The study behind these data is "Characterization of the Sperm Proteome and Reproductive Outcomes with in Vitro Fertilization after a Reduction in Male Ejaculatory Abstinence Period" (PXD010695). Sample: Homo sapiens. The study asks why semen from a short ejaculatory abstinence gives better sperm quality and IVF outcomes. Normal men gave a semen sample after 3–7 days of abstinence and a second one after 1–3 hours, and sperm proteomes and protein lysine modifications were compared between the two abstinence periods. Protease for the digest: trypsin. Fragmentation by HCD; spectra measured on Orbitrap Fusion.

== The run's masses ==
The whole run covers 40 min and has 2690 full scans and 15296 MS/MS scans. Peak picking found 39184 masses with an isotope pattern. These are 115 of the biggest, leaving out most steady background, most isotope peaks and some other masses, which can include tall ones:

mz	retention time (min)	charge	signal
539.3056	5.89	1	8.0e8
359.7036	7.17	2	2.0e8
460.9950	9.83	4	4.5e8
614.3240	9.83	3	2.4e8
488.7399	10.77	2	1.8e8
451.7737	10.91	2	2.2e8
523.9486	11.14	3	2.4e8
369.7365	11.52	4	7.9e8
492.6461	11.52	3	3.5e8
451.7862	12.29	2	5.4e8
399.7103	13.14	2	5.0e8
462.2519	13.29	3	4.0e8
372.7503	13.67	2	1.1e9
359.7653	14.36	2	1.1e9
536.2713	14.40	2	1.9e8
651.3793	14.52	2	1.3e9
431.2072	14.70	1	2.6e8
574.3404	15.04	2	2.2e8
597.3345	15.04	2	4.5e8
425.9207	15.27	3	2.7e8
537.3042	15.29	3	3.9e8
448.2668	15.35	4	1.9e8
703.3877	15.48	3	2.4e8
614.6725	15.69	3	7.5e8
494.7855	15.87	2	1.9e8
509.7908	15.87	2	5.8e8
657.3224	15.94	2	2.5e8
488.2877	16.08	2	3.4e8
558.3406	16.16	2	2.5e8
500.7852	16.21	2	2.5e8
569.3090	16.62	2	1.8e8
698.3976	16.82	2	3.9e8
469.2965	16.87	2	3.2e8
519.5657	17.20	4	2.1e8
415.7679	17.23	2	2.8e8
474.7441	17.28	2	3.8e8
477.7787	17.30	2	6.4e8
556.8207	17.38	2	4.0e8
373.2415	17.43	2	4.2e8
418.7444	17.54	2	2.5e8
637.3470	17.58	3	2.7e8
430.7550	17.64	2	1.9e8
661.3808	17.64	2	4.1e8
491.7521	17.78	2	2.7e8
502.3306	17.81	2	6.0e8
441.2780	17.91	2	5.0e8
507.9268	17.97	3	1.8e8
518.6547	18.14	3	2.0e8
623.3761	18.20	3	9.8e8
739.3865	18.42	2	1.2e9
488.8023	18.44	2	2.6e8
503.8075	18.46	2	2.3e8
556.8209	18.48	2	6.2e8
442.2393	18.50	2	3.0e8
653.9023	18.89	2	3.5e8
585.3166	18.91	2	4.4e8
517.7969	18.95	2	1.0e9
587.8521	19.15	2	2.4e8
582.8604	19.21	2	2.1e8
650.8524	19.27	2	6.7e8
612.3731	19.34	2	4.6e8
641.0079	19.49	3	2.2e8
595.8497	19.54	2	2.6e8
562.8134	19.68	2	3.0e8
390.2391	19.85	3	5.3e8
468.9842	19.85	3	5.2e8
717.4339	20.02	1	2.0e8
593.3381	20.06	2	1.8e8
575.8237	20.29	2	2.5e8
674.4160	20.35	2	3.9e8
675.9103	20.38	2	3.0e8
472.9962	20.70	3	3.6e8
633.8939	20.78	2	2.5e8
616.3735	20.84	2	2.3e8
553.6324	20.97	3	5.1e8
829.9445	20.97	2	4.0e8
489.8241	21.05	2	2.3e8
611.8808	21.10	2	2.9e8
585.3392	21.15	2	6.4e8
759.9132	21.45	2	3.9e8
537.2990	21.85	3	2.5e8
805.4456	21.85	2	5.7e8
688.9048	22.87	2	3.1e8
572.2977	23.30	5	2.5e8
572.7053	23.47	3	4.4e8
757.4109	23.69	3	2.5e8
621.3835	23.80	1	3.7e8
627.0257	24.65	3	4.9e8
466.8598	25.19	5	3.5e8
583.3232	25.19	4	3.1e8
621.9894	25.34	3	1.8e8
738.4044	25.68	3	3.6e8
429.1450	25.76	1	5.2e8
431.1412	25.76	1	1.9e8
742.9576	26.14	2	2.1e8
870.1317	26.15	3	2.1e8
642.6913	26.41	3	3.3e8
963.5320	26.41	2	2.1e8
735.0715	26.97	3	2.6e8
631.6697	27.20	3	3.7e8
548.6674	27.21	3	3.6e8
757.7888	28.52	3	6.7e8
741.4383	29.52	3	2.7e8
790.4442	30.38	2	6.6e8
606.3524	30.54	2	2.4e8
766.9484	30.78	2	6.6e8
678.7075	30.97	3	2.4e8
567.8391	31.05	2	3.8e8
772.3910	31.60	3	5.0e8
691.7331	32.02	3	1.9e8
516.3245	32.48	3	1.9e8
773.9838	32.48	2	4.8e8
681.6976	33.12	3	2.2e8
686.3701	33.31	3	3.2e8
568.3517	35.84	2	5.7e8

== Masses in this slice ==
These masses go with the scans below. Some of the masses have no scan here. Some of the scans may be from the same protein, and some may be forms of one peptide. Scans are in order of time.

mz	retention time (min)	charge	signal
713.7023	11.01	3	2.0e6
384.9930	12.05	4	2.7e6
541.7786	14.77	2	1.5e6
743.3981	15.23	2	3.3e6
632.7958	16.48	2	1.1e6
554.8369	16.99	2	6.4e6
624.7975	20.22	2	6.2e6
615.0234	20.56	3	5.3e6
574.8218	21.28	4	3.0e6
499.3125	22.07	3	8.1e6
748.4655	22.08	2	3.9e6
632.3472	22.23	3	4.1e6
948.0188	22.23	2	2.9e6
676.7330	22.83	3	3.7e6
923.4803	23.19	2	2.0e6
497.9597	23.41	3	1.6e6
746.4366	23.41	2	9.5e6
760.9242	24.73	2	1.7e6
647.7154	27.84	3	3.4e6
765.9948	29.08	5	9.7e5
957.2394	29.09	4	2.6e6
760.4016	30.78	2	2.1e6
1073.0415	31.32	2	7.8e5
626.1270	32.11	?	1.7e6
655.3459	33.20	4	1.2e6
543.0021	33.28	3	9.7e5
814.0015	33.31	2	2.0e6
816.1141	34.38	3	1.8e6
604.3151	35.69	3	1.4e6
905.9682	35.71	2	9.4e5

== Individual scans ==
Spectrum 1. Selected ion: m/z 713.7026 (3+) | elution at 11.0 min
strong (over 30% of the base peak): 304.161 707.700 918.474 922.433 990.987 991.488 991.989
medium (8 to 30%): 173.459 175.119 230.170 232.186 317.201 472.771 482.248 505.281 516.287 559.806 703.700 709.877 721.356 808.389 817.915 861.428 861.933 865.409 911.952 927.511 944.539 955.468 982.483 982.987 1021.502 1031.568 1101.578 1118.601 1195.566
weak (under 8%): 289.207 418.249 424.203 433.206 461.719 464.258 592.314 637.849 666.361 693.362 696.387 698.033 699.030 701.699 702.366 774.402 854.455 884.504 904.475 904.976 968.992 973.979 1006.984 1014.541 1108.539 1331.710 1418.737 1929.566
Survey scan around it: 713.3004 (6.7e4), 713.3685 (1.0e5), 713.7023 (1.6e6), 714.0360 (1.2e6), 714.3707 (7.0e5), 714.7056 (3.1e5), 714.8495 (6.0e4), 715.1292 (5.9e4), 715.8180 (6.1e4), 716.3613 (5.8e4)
Proposed sequence: (tmt)-STSSESGGVSSPGK(tmt)EER (prob. 0.99)
Assignments: 922.43 (b8), 707.70 (precursor-H2O(3+)), 918.47 (b15(2+)), 304.16 (y2), 721.36 (b5), 982.99 (b16(2+)), 175.12 (y1), 230.17 (cleaved tag), 944.54 (y6), 709.88 (y12(2+)), 1118.60 (y8), 472.77 (y6(2+)), 927.51 (y6-NH3), 911.95 (y16(2+)), 1021.50 (b9), 1101.58 (y8-NH3), 1031.57 (y7), 861.93 (y15(2+) isotope), 516.29 (y7(2+)), 317.20 (b1), 1195.57 (b11), 559.81 (y8(2+)), 817.92 (y14(2+)), 865.41 (b7), 808.39 (b6), 505.28 (b3), 861.43 (y15(2+)), 1108.54 (b10), 1014.54 (y7-NH3), 418.25 (b2), 592.31 (b4), 693.36 (a5), 1418.74 (y12), 637.85 (y10(2+)), 774.40 (y13(2+)), 666.36 (y11(2+)), 973.98 (b16-H2O(2+)), 433.21 (y3), 289.21 (a1), 464.26 (y6-NH3(2+)), 1331.71 (y11)

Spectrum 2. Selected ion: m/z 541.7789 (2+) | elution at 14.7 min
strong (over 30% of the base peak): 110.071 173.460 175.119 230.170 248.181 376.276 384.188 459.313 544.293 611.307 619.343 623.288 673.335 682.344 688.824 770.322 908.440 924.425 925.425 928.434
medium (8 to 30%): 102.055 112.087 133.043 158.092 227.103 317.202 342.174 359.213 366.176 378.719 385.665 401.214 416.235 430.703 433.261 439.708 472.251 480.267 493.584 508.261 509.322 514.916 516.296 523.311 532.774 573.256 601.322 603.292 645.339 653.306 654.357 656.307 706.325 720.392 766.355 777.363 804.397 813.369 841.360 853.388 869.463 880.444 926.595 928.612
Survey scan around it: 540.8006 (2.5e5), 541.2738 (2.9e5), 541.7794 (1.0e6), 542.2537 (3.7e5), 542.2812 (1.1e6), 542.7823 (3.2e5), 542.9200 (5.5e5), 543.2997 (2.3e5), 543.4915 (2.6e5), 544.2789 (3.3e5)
Proposed sequence: (tmt)-SYMAPER (prob. 0.99)
Assignments: 682.34 (b4), 175.12 (y1), 230.17 (cleaved tag), 611.31 (b3), 908.44 (b6), 384.19 (y3-NH3), 766.36 (y6), 480.27 (b2), 317.20 (b1), 158.09 (y1-NH3), 880.44 (a6), 401.21 (y3), 102.06 (E immonium), 603.29 (y5), 532.77 (precursor-H2O(2+)), 472.25 (y4), 112.09 (R-NH3 immonium)

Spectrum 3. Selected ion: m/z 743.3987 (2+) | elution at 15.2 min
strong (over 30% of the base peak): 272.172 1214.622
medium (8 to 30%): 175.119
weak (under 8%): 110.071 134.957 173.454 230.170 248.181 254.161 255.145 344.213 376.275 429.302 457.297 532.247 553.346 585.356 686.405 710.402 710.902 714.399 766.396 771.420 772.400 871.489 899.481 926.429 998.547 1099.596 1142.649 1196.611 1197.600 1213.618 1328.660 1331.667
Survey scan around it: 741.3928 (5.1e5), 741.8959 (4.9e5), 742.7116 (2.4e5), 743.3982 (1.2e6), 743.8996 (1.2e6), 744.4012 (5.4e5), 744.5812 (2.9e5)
Proposed sequence: (tmt)-NLQEGQVTDPR (prob. 0.99)
Assignments: 272.17 (y2), 1214.62 (b9), 175.12 (y1), 899.48 (b6), 714.40 (b4), 585.36 (b3), 255.15 (y2-NH3), 1197.60 (b9-NH3), 230.17 (cleaved tag), 344.21 (b1), 998.55 (b7), 457.30 (b2), 771.42 (b5), 1099.60 (b8), 1196.61 (b9-H2O), 429.30 (a2), 254.16 (y2-H2O), 871.49 (a6), 686.41 (a4), 772.40 (y7)

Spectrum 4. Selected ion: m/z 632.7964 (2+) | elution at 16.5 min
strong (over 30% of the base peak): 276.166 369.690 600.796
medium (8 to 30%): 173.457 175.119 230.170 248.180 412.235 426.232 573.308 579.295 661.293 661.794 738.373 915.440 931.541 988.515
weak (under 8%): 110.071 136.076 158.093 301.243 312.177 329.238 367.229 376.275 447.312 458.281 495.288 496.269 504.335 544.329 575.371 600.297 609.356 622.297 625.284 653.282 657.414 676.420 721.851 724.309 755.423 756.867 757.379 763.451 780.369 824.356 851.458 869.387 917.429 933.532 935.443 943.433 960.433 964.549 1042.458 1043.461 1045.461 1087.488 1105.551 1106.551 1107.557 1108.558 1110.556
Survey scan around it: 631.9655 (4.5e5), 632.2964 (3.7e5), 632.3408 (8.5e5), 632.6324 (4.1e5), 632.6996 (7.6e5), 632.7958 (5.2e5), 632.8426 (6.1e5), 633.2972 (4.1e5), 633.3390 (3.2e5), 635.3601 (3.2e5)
Proposed sequence: (tmt)-FSDSNYM(ox)R (prob. 0.90)
Assignments: 600.80 (precursor-CH4SO(2+)), 230.17 (cleaved tag), 175.12 (y1), 579.30 (b3), 915.44 (a6), 622.30 (y5-CH4SO), 780.37 (b5), 136.08 (Y immonium), 943.43 (b6), 824.36 (y7-CH4SO), 158.09 (y1-NH3)
Apparently also in the isolation window: (tmt)-VTNLSEDTR/2 at m/z 632.34, with 276.17 (y2), 544.33 (b3), 657.41 (b4), 935.44 (y8), 988.52 (b7)

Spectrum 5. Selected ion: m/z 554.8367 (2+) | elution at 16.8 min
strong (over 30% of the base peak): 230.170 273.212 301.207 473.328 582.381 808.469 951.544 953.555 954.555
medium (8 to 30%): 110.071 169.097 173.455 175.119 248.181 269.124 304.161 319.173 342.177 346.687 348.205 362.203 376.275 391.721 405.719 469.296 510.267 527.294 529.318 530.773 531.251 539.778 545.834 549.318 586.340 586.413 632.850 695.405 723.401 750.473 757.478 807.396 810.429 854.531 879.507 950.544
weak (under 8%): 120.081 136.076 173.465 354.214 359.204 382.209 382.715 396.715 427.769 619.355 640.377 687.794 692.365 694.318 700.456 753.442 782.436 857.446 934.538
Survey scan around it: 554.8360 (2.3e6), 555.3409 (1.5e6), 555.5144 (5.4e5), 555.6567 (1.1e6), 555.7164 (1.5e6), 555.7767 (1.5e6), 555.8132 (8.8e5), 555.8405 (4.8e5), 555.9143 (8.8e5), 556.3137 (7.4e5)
Proposed sequence: (tmt)-APAIPAPSR (prob. 0.99)
Assignments: 808.47 (y8), 301.21 (b1), 230.17 (cleaved tag), 582.38 (b4), 273.21 (a1), 527.29 (y5), 175.12 (y1), 342.18 (y3-NH3), 750.47 (b6), 469.30 (b3), 545.83 (precursor-H2O(2+)), 510.27 (y5-NH3), 640.38 (y6), 359.20 (y3)
Apparently also in the isolation window: (tmt)-HGQGTFIYPDGSR/3 at m/z 555.28, with 319.17 (y3), 531.25 (y5), 694.32 (y6), 807.40 (y7), 857.45 (b6)

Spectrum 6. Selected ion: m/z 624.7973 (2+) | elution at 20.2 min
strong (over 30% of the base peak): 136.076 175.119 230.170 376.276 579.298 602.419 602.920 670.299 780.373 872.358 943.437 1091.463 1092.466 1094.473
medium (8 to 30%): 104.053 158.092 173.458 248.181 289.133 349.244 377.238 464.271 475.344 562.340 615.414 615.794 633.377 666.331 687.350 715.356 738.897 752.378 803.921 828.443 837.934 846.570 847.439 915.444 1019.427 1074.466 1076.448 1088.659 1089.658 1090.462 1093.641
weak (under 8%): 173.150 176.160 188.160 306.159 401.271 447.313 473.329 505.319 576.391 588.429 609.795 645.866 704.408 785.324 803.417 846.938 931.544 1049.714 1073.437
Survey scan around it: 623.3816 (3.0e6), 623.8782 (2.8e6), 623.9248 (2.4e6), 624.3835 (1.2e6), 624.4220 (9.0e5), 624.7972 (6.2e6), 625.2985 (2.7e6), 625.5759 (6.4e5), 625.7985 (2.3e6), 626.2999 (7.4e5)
Against scan 4, this peptide measures about 16.00 Da lighter. The peaks in common include that scan's b3, b5, b6 and y1.
Proposed sequence: (tmt)-FSDSNYMR (prob. 0.99)
Assignments: 670.30 (y5), 230.17 (cleaved tag), 780.37 (b5), 579.30 (b3), 175.12 (y1), 943.44 (b6), 136.08 (Y immonium), 872.36 (y7), 915.44 (a6), 289.13 (y2-NH3), 615.79 (precursor-H2O(2+)), 666.33 (b4), 377.24 (b1), 752.38 (a5), 104.05 (M immonium), 158.09 (y1-NH3), 349.24 (a1), 464.27 (b2), 785.32 (y6), 306.16 (y2)

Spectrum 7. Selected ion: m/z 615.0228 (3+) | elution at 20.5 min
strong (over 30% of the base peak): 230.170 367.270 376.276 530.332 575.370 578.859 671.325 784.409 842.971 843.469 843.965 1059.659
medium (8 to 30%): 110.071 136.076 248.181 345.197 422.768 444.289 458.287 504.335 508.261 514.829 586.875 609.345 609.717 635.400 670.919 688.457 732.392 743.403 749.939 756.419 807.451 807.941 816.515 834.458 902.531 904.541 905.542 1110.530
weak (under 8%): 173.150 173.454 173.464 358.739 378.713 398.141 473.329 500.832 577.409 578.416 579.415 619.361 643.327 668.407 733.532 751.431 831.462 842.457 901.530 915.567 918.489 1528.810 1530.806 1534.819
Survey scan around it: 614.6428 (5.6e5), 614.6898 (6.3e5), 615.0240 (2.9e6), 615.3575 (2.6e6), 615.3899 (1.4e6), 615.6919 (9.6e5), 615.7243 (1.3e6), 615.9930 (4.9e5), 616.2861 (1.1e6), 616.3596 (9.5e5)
Proposed sequence: (tmt)-DYYIPNDK(tmt)K(tmt) (prob. 0.99)
Assignments: 230.17 (cleaved tag), 530.33 (y5(2+)), 784.41 (b4), 671.33 (b3), 367.27 (y2(2+)), 376.28 (y1), 1059.66 (y5), 1110.53 (b7), 345.20 (b1), 508.26 (b2), 609.35 (precursor-NH3(3+)), 749.94 (y8(2+)), 756.42 (a4), 586.88 (y6(2+)), 136.08 (Y immonium), 643.33 (a3), 733.53 (y2), 668.41 (y7(2+))
Apparently also in the isolation window: (tmt)-K(tmt)EQALQLAQK(tmt)/3 at m/z 615.39, with 504.34 (y2), 575.37 (y3), 688.46 (y4), 816.52 (y5), 915.57 (b4)

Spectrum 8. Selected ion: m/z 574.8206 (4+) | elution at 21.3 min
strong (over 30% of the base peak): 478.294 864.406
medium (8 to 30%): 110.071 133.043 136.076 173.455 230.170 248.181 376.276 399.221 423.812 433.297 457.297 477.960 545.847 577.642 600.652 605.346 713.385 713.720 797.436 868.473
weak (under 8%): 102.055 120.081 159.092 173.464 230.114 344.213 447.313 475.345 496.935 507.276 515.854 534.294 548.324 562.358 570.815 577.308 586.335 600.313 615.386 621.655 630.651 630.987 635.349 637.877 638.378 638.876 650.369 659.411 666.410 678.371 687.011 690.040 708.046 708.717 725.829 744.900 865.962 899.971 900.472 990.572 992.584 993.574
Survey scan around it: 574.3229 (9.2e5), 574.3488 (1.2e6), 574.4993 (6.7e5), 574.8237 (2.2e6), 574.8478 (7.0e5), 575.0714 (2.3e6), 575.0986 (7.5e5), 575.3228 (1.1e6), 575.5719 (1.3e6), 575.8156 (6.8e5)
Proposed sequence: (tmt)-NYAGNDWREDLK(tmt)K(tmt) (prob. 0.65)
Assignments: 478.29 (y7(3+)), 864.41 (b6), 376.28 (y1), 230.17 (cleaved tag), 423.81 (y3(2+)), 136.08 (Y immonium), 545.85 (y5(2+)), 725.83 (b10(2+)), 507.28 (b2), 615.39 (y6-NH3(2+)), 102.06 (E immonium), 344.21 (b1), 159.09 (W immonium)

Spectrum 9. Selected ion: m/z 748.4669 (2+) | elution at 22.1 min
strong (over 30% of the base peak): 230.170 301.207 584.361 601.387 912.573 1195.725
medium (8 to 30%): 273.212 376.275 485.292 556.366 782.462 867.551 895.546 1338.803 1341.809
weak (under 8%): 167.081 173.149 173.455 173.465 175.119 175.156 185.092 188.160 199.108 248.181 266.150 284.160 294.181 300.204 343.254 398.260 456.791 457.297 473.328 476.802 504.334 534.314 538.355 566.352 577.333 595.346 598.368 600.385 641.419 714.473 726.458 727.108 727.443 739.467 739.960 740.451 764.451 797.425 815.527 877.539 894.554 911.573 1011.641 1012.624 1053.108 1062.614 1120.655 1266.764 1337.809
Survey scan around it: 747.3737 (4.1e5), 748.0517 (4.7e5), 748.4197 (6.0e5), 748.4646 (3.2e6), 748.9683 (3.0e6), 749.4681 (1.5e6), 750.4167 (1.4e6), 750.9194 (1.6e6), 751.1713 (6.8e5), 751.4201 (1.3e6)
Proposed sequence: (tmt)-APSVPTIPQK(tmt) (prob. 0.99)
Assignments: 601.39 (y3), 912.57 (y6), 301.21 (b1), 230.17 (cleaved tag), 584.36 (b4), 1195.73 (y9), 895.55 (b7), 273.21 (a1), 556.37 (a4), 376.28 (y1), 485.29 (b3), 782.46 (b6), 867.55 (a7), 714.47 (y4), 566.35 (b4-H2O), 739.96 (precursor-NH3(2+)), 739.47 (precursor-H2O(2+)), 598.37 (y9(2+)), 1011.64 (y7), 815.53 (y5), 266.15 (int PSV-H2O), 504.33 (y2), 457.30 (a3), 764.45 (b6-H2O), 1120.66 (b9), 877.54 (b7-H2O), 894.55 (y6-H2O), 284.16 (int PSV), 185.09 (int PS), 456.79 (y6(2+)), 167.08 (int PS-H2O), 595.35 (int PSVPTI), 398.26 (b2), 199.11 (int PT)

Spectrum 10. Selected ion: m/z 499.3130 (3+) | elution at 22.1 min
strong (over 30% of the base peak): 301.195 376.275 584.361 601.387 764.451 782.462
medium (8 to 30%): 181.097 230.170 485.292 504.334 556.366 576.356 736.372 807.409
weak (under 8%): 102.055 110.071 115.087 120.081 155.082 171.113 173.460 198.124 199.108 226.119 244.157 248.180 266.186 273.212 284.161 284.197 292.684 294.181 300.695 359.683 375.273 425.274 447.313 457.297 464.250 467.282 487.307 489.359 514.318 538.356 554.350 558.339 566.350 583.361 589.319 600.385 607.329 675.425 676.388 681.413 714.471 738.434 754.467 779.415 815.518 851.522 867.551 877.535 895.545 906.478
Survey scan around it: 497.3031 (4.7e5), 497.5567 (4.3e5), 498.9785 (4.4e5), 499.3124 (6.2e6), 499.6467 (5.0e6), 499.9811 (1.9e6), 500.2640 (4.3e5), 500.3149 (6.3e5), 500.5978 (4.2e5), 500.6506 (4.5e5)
The same neutral mass as scan 9, in a different charge state and at about the same time. Shared peaks include that scan's b4, b6, b7, y1, y2, y3, y4 and y5.
Proposed sequence: (tmt)-APSVPTIPQK(tmt) (prob. 0.99)
Assignments: 601.39 (y3), 584.36 (b4), 301.20 (y3(2+)), 376.28 (y1), 782.46 (b6), 764.45 (b6-H2O), 504.33 (y2), 556.37 (a4), 181.10 (int PT-H2O), 485.29 (b3), 230.17 (cleaved tag), 487.31 (y2-NH3), 199.11 (int PT), 292.68 (y3-NH3(2+)), 895.55 (b7), 867.55 (a7), 566.35 (b4-H2O), 754.47 (a6), 226.12 (int PQ), 171.11 (int PT-CO), 467.28 (b3-H2O), 877.54 (b7-H2O), 714.47 (y4), 273.21 (a1), 198.12 (int PQ-CO), 284.16 (int PSV), 244.16 (y2-NH3(2+)), 457.30 (a3), 681.41 (b5), 815.52 (y5)

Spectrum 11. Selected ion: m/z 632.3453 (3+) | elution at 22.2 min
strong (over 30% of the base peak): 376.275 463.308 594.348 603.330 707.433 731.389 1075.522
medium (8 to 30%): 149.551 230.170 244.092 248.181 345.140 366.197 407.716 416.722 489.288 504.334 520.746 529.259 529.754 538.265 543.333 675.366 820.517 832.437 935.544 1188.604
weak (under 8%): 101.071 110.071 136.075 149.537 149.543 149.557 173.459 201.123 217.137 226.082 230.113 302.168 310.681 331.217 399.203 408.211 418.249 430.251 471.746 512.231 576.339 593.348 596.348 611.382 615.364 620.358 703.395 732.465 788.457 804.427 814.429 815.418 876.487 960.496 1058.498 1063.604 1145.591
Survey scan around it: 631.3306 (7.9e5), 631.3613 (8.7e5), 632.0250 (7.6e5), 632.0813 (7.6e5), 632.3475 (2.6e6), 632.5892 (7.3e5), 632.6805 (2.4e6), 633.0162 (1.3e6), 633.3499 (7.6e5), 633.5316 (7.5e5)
Proposed sequence: (tmt)-TSANQTQDIIMSK(tmt) (prob. 0.99)
Assignments: 594.35 (y3), 707.43 (y4), 463.31 (y2), 1075.52 (b8), 731.39 (b5), 376.28 (y1), 603.33 (b4), 832.44 (b6), 230.17 (cleaved tag), 489.29 (b3), 345.14 (int TQD), 935.54 (y6), 244.09 (int QD), 1188.60 (b9), 820.52 (y5), 418.25 (b2), 960.50 (b7), 703.40 (a5), 814.43 (b6-H2O), 1058.50 (b8-NH3), 1063.60 (y7), 230.11 (int QT), 101.07 (Q immonium), 576.34 (y3-H2O), 331.22 (b1)

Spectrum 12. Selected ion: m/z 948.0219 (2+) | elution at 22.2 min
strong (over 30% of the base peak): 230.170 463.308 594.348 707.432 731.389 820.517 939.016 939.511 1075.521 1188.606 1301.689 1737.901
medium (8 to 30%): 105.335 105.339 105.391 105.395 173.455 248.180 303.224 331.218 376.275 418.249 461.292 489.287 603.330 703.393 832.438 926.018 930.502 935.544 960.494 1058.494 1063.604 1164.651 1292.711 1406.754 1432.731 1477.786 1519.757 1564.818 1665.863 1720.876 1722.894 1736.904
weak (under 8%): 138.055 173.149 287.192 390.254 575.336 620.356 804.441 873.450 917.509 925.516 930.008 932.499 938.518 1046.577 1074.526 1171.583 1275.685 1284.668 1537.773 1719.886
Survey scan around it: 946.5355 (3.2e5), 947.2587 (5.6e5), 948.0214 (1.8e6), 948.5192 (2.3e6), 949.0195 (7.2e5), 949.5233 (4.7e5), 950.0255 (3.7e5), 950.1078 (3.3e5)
Same neutral mass as scan 11, in a different charge state and at about the same time. Shared peaks include scan 11's b9, y1, y2, y3, y4, y5, y6 and y7.
Proposed sequence: (tmt)-TSANQTQDIIMSK(tmt) (prob. 0.99)
Assignments: 939.51 (precursor-NH3(2+)), 1075.52 (b8), 230.17 (cleaved tag), 594.35 (y3), 820.52 (y5), 939.02 (precursor-H2O(2+)), 463.31 (y2), 1188.61 (b9), 1301.69 (b10), 707.43 (y4), 731.39 (b5), 1164.65 (y8), 376.28 (y1), 603.33 (b4), 935.54 (y6), 331.22 (b1), 489.29 (b3), 418.25 (b2), 1564.82 (y12), 960.49 (b7), 1432.73 (b11), 1063.60 (y7), 832.44 (b6), 1406.75 (y10), 461.29 (a3), 1292.71 (y9), 1519.76 (b12), 1058.49 (b8-NH3), 303.22 (a1), 1477.79 (y11), 703.39 (a5), 932.50 (a7), 1171.58 (b9-NH3), 1284.67 (b10-NH3), 575.34 (a4), 1275.69 (y9-NH3), 1046.58 (y7-NH3), 804.44 (a6), 390.25 (a2)

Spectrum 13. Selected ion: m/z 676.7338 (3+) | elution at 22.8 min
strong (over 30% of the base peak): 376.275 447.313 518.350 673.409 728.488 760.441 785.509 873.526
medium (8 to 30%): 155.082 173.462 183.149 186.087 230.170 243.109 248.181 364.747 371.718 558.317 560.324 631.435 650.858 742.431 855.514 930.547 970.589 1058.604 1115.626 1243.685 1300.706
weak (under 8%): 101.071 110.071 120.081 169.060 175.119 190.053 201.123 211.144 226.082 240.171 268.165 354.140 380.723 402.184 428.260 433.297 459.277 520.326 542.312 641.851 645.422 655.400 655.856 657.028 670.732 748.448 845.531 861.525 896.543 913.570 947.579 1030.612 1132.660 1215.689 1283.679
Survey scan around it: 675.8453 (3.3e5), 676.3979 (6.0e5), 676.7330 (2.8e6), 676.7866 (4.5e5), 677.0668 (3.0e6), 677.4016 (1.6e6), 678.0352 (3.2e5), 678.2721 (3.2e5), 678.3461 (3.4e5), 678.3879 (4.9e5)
Proposed sequence: (tmt)-TQTISLGQGQGPIAAK(tmt) (prob. 0.99)
Assignments: 518.35 (y3), 447.31 (y2), 728.49 (y5), 785.51 (y6), 760.44 (b5), 376.28 (y1), 673.41 (b4), 873.53 (b6), 930.55 (b7), 183.15 (int PI-CO), 1058.60 (b8), 560.32 (b3), 742.43 (b5-H2O), 230.17 (cleaved tag), 1243.69 (b10), 631.44 (y4), 1115.63 (b9), 1300.71 (b11), 855.51 (b6-H2O), 186.09 (int GQ), 155.08 (int GP), 364.75 (y5(2+)), 970.59 (y8), 243.11 (int GQG), 211.14 (int PI), 268.17 (int GPI), 459.28 (b2), 845.53 (a6), 913.57 (y7), 101.07 (Q immonium), 670.73 (precursor-H2O(3+)), 1215.69 (a10), 1030.61 (a8), 655.40 (b4-H2O), 1283.68 (b11-NH3), 542.31 (b3-H2O), 896.54 (y7-NH3), 201.12 (int IS)

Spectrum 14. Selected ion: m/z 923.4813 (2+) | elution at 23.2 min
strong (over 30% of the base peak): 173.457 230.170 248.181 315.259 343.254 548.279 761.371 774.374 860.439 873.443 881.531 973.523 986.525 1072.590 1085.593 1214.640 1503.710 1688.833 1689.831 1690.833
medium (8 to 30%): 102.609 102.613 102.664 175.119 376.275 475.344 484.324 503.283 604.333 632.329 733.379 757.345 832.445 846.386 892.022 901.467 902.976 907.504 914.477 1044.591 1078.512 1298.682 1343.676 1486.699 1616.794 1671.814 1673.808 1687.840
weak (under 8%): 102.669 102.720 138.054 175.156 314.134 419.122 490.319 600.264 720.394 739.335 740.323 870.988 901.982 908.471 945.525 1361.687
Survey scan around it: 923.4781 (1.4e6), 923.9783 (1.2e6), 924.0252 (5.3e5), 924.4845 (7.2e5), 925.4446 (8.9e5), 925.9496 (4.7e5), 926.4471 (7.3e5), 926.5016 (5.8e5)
Proposed sequence: (tmt)-IC(cam)EEVIVPESTNAR (prob. 0.99)
Assignments: 230.17 (cleaved tag), 1072.59 (b7), 774.37 (y7), 973.52 (b6), 1503.71 (y13), 860.44 (b5), 761.37 (b4), 343.25 (b1), 873.44 (y8), 986.53 (y9), 315.26 (a1), 548.28 (y5), 1085.59 (y10), 1214.64 (y11), 175.12 (y1), 914.48 (precursor-H2O(2+)), 632.33 (b3), 503.28 (b2), 757.35 (y7-NH3), 1343.68 (y12), 733.38 (a4), 1044.59 (a7), 1298.68 (b9), 832.45 (a5), 604.33 (a3), 314.13 (int PES), 419.12 (int C(cam)EE), 600.26 (int PESTNA), 945.53 (a6)

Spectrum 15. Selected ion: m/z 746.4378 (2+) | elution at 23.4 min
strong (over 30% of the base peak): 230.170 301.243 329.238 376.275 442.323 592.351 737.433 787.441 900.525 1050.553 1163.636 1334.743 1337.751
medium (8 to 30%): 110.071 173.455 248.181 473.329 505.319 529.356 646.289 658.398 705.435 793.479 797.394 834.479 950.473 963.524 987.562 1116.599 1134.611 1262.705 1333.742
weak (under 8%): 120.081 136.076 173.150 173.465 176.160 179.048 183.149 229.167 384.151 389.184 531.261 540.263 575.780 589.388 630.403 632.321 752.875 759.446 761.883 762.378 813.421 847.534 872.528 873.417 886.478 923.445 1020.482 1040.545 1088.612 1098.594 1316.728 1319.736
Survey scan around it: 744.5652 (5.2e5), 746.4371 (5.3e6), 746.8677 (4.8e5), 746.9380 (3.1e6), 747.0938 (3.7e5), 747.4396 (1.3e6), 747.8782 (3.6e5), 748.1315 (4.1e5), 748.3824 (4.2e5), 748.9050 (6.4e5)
Proposed sequence: (tmt)-VLSEEISEK(tmt) (prob. 0.99)
Assignments: 230.17 (cleaved tag), 329.24 (b1), 1163.64 (y8), 376.28 (y1), 1050.55 (y7), 787.44 (b5), 592.35 (y3), 442.32 (b2), 301.24 (a1), 900.53 (b6), 737.43 (precursor-H2O(2+)), 705.44 (y4), 834.48 (y5), 658.40 (b4), 1116.60 (b8), 529.36 (b3), 963.52 (y6), 505.32 (y2), 987.56 (b7), 759.45 (a5), 1098.59 (b8-H2O), 1088.61 (a8), 872.53 (a6), 630.40 (a4)

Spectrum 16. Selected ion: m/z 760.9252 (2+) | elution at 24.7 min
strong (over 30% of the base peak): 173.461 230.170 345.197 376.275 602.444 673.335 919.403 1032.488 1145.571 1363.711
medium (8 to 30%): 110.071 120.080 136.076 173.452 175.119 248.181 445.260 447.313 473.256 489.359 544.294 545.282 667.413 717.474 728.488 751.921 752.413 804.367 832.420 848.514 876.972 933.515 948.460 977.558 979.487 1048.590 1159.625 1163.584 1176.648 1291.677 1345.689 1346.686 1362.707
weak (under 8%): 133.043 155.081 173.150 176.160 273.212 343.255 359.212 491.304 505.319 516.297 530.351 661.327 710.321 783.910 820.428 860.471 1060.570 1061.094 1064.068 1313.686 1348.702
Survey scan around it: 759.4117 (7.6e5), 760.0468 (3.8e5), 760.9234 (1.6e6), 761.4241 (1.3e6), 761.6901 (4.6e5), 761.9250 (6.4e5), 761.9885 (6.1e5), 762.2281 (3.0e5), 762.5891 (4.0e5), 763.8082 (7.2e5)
Proposed sequence: (tmt)-DQAEMDLIK(tmt) (prob. 0.99)
Assignments: 230.17 (cleaved tag), 919.40 (b6), 376.28 (y1), 602.44 (y3), 345.20 (b1), 1145.57 (b8), 1032.49 (b7), 673.34 (b4), 752.41 (precursor-NH3(2+)), 473.26 (b2), 489.36 (y2), 848.51 (y5), 1048.59 (y7), 717.47 (y4), 1176.65 (y8), 977.56 (y6), 751.92 (precursor-H2O(2+)), 544.29 (b3), 445.26 (a2), 1159.63 (y8-NH3), 516.30 (a3)

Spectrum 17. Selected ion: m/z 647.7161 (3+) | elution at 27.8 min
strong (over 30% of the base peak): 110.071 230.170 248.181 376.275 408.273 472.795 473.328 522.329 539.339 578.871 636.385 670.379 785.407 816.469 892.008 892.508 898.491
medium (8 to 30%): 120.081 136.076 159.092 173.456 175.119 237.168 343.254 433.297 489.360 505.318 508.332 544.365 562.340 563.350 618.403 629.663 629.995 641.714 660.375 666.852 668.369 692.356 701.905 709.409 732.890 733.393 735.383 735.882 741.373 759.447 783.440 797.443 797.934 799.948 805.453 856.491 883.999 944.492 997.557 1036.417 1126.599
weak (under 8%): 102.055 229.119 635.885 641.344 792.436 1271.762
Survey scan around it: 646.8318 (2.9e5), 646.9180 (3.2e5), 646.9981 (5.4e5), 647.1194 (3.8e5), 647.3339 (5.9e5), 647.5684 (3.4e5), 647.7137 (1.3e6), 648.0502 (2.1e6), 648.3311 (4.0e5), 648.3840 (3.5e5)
Proposed sequence: (tmt)-LK(tmt)DEVLDMYK(tmt) (prob. 0.99)
Assignments: 636.39 (b7(2+)), 408.27 (b3(2+)), 376.28 (y1), 230.17 (cleaved tag), 670.38 (y3), 472.80 (b4(2+)), 785.41 (y4), 522.33 (b5(2+)), 539.34 (y2), 898.49 (y5), 578.87 (b6(2+)), 1126.60 (y7), 701.91 (b8(2+)), 136.08 (Y immonium), 799.95 (y9(2+)), 997.56 (y6), 641.71 (precursor-H2O(3+)), 343.25 (b1), 783.44 (b9(2+)), 1271.76 (b7), 229.12 (int EV), 102.06 (E immonium)

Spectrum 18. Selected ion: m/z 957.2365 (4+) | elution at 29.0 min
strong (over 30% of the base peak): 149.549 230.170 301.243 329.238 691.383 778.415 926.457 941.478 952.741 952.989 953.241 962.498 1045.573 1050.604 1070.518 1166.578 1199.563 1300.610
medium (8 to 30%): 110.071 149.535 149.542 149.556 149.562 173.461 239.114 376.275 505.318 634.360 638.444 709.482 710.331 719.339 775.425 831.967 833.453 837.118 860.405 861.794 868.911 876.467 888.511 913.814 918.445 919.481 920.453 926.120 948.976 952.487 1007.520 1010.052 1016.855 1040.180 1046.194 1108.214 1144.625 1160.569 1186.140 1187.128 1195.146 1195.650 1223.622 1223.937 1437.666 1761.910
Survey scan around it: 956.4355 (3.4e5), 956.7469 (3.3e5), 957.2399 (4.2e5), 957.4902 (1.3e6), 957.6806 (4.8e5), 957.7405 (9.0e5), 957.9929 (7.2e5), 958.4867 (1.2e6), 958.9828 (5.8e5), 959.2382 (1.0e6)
Proposed sequence: (tmt)-VPLVAPEDLRDDIIENAPTTHTEEYSGEEK(tmt) (prob. 0.99)
Assignments: 329.24 (b1), 953.24 (precursor-NH3(4+) isotope), 778.42 (y5), 952.99 (precursor-NH3(4+)), 1045.57 (b17(2+)), 1300.61 (y9), 941.48 (y6), 1050.60 (b8), 1199.56 (y8), 230.17 (cleaved tag), 926.46 (y22(3+) isotope), 1166.58 (y29(3+)), 301.24 (a1), 691.38 (y4), 1070.52 (y7), 962.50 (b24(3+)), 952.74 (precursor-H2O(4+)), 1195.65 (b20(2+) isotope), 1010.05 (b16(2+)), 719.34 (y10(2+)), 868.91 (y13(2+)), 110.07 (H immonium), 709.48 (b5), 376.28 (y1), 926.12 (y22(3+)), 775.43 (b12(2+)), 505.32 (y2), 888.51 (b14(2+)), 919.48 (b23(3+)), 1195.15 (b20(2+)), 831.97 (b13(2+)), 876.47 (b22(3+)), 1437.67 (y10), 638.44 (b4), 1186.14 (b20-H2O(2+)), 1144.63 (b19(2+)), 634.36 (y3), 860.41 (y13-NH3(2+)), 1016.86 (b25(3+)), 710.33 (y10-H2O(2+)), 239.11 (int TH)

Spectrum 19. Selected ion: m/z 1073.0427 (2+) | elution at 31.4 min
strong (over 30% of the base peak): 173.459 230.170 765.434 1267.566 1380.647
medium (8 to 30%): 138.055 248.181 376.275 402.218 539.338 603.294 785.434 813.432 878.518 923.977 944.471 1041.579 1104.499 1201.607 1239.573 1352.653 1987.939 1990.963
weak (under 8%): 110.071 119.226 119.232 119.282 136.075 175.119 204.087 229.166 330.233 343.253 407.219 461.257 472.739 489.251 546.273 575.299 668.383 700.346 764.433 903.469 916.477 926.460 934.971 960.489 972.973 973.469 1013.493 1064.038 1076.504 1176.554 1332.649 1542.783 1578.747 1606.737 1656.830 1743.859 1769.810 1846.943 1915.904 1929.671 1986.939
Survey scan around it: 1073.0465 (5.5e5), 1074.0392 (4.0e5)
Proposed sequence: (tmt)-GDSGGPLMC(cam)YLPEYK(tmt) (prob. 0.99)
Assignments: 765.43 (y4), 1380.65 (b11), 230.17 (cleaved tag), 1267.57 (b10), 539.34 (y2), 402.22 (b2), 376.28 (y1), 1104.50 (b9), 944.47 (b8), 813.43 (b7), 878.52 (y5), 603.29 (b5), 1201.61 (y7), 1239.57 (a10), 785.43 (a7), 1041.58 (y6), 1352.65 (a11), 546.27 (b4), 1332.65 (y8), 489.25 (b3), 1064.04 (precursor-H2O(2+)), 1076.50 (a9), 1542.78 (y10), 1606.74 (b13), 136.08 (Y immonium), 1743.86 (y13), 926.46 (b8-H2O), 575.30 (a5), 916.48 (a8), 1769.81 (b14), 461.26 (a3), 668.38 (y3), 700.35 (b6), 1578.75 (a13), 1656.83 (y12)

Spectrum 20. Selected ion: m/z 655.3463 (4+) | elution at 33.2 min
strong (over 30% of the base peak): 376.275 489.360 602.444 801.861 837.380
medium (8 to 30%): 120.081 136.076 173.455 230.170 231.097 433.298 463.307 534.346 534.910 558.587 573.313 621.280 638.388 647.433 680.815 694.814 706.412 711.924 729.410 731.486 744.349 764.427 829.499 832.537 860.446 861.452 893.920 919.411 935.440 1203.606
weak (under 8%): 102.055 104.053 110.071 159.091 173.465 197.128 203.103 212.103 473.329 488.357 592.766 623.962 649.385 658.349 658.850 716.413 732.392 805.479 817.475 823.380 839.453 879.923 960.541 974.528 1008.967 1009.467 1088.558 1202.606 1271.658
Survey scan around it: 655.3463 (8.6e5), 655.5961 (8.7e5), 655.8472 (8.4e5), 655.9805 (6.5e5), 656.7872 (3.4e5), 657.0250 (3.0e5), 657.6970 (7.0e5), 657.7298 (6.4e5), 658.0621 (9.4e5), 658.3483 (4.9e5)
Proposed sequence: (tmt)-MC(cam)NFHHQGFVDAITELLK(tmt) (prob. 0.99)
Assignments: 376.28 (y1), 489.36 (y2), 801.86 (b11(2+)), 837.38 (b12(2+)), 602.44 (y3), 534.91 (b11(3+)), 694.81 (b9(2+)), 935.44 (b14-H2O(2+)), 230.17 (cleaved tag), 832.54 (y5), 731.49 (y4), 919.41 (b5), 120.08 (F immonium), 893.92 (b13(2+)), 744.35 (b10(2+)), 231.10 (int TE), 621.28 (b8(2+)), 558.59 (b12(3+)), 1009.47 (b15(2+) isotope), 102.06 (E immonium), 592.77 (b7(2+)), 203.10 (int TE-CO), 110.07 (H immonium), 104.05 (M immonium), 1008.97 (b15(2+))
Apparently also in the isolation window: (tmt)-IGNTGGMLDNILASK(tmt)/3 at m/z 654.71, with 463.31 (y2), 534.35 (y3), 647.43 (y4), 729.41 (b6), 860.45 (b7), 1088.56 (b9), 1202.61 (b10)

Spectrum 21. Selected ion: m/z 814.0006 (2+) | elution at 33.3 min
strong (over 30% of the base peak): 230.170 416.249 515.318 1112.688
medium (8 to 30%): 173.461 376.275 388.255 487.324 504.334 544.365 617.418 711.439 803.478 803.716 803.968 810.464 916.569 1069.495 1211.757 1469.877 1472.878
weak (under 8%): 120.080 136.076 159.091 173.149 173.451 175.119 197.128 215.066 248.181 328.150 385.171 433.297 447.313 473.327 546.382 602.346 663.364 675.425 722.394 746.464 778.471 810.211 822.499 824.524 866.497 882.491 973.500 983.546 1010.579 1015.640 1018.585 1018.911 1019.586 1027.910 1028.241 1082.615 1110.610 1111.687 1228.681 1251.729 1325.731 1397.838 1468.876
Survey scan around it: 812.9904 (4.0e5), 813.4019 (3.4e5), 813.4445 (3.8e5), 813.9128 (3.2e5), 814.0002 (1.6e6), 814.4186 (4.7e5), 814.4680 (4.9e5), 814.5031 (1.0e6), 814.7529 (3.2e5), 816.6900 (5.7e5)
Proposed sequence: (tmt)-WVPVLGELQK(tmt) (prob. 0.99)
Assignments: 1112.69 (y8), 515.32 (b2), 416.25 (b1), 230.17 (cleaved tag), 376.28 (y1), 803.48 (y5), 1211.76 (y9), 916.57 (y6), 487.32 (a2), 388.26 (a1), 617.42 (y3), 504.33 (y2), 711.44 (b4), 824.52 (b5), 1010.58 (b7), 746.46 (y4), 159.09 (W immonium), 197.13 (int VP), 1015.64 (y7), 1251.73 (b9)

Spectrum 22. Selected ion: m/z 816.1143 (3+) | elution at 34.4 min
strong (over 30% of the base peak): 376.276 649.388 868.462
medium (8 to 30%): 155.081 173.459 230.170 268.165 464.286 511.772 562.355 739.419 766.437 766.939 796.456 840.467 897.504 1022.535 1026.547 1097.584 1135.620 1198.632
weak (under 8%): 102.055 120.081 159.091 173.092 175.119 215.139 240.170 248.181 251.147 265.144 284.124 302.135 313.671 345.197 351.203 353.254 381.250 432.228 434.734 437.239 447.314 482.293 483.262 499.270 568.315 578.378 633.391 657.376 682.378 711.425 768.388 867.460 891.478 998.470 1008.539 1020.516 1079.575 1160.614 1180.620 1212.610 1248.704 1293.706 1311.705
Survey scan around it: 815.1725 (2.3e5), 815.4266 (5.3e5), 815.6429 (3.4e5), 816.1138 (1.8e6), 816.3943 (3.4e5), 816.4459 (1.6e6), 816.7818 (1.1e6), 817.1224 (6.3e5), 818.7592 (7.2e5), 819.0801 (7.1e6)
Proposed sequence: (tmt)-DSPPIEPGLLTAETFSWK(tmt) (prob. 0.99)
Assignments: 868.46 (b6), 649.39 (y3), 376.28 (y1), 796.46 (y4), 562.36 (y2), 1022.54 (b8), 739.42 (b5), 1026.55 (y6), 897.50 (y5), 1198.63 (y8), 268.17 (int PGL), 1135.62 (b9), 1097.58 (y7), 155.08 (int PG), 230.17 (cleaved tag), 840.47 (a6), 432.23 (b2), 1248.70 (b10), 711.43 (a5), 159.09 (W immonium), 381.25 (int PGLL), 1311.71 (y9), 120.08 (F immonium), 345.20 (b1), 1180.62 (y8-H2O), 173.09 (int TA), 437.24 (int PPIE), 1008.54 (y6-H2O), 284.12 (int EPG), 302.14 (int TAE), 1079.58 (y7-H2O), 1293.71 (y9-H2O), 102.06 (E immonium), 215.14 (int LT)

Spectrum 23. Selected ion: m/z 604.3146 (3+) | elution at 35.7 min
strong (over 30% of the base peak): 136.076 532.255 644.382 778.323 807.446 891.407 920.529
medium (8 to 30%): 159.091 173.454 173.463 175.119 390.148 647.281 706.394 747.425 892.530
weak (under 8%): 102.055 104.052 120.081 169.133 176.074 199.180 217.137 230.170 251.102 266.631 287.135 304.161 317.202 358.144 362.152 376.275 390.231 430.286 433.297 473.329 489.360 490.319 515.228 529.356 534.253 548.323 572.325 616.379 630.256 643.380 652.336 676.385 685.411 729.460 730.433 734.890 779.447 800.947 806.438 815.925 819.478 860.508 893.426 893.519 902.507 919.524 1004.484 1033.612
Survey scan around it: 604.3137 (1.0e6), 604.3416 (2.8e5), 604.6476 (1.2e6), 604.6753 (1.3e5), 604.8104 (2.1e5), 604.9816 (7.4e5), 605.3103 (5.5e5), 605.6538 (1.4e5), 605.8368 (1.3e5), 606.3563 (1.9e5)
Proposed sequence: (tmt)-SIVDYILMDPMER (prob. 0.99)
Assignments: 532.26 (y4), 644.38 (b4), 807.45 (b5), 136.08 (Y immonium), 920.53 (b6), 778.32 (y6), 891.41 (y7), 647.28 (y5), 175.12 (y1), 892.53 (a6), 430.29 (b2), 779.45 (a5), 1033.61 (b7), 230.17 (cleaved tag), 515.23 (y4-NH3), 266.63 (y4(2+)), 529.36 (b3), 1004.48 (y8), 104.05 (M immonium), 317.20 (b1), 358.14 (int PME), 630.26 (y5-NH3), 287.14 (y2-NH3), 304.16 (y2), 102.06 (E immonium)

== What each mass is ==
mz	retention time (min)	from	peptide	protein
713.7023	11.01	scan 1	(tmt)-STSSESGGVSSPGK(tmt)EER	ADGB
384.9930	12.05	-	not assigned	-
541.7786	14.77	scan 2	(tmt)-SYMAPER	MAP2K2
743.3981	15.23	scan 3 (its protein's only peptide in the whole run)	(tmt)-NLQEGQVTDPR	CNOT9 (rests on one peptide)
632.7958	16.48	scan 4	(tmt)-FSDSNYM(ox)R	DNAH3
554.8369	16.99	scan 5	(tmt)-APAIPAPSR	GARIN5B
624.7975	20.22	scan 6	(tmt)-FSDSNYMR	DNAH3
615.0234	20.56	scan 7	(tmt)-DYYIPNDK(tmt)K(tmt)	ADGB
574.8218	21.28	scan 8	(tmt)-NYAGNDWREDLK(tmt)K(tmt) (uncertain)	DNAH3, if the peptide is right
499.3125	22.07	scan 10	(tmt)-APSVPTIPQK(tmt)	GARIN5B
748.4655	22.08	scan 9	(tmt)-APSVPTIPQK(tmt)	GARIN5B
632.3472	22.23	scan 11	(tmt)-TSANQTQDIIMSK(tmt)	DNAH3
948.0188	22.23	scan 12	(tmt)-TSANQTQDIIMSK(tmt)	DNAH3
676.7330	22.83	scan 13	(tmt)-TQTISLGQGQGPIAAK(tmt)	DNAH3
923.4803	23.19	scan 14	(tmt)-IC(cam)EEVIVPESTNAR	DNAH3
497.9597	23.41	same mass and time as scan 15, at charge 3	(tmt)-VLSEEISEK(tmt)	DNAH3
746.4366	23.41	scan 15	(tmt)-VLSEEISEK(tmt)	DNAH3
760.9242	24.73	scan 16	(tmt)-DQAEMDLIK(tmt)	DNAH3
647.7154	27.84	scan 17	(tmt)-LK(tmt)DEVLDMYK(tmt)	ADGB
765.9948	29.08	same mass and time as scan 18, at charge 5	(tmt)-VPLVAPEDLRDDIIENAPTTHTEEYSGEEK(tmt)	PRMT5
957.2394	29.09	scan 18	(tmt)-VPLVAPEDLRDDIIENAPTTHTEEYSGEEK(tmt)	PRMT5
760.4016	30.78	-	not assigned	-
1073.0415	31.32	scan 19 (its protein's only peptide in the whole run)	(tmt)-GDSGGPLMC(cam)YLPEYK(tmt)	TMPRSS12 (rests on one peptide)
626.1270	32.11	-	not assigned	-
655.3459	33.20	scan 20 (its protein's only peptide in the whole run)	(tmt)-MC(cam)NFHHQGFVDAITELLK(tmt)	EXOC6 (rests on one peptide)
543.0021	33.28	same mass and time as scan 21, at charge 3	(tmt)-WVPVLGELQK(tmt)	GARIN5B
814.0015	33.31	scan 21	(tmt)-WVPVLGELQK(tmt)	GARIN5B
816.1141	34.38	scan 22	(tmt)-DSPPIEPGLLTAETFSWK(tmt)	ADGB
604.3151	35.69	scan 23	(tmt)-SIVDYILMDPMER	DNAH3
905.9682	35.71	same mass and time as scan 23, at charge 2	(tmt)-SIVDYILMDPMER	DNAH3

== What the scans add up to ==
- Scans 1, 7, 17 and 22: 4 peptides of Androglobin (ADGB, Q8N7X0). These scans cover residues 703-720, 1110-1118, 1487-1503 and 1594-1603 of its 1667 residues.
- Scans 4, 6, 11, 12, 13, 14, 15, 16 and 23: 7 peptides of Dynein axonemal heavy chain 3 (DNAH3, Q8TD57). These scans cover residues 294-306, 780-788, 2107-2119, 3106-3113, 3268-3276, 3549-3564 and 3594-3607 of its 4116 residues. Scan 8 may belong here too.
- Scans 5, 9, 10 and 21: 3 peptides of Golgi-associated RAB2 interactor protein 5B (GARIN5B, Q8N5Q1). These scans cover residues 19-28, 472-480 and 509-518 of its 922 residues.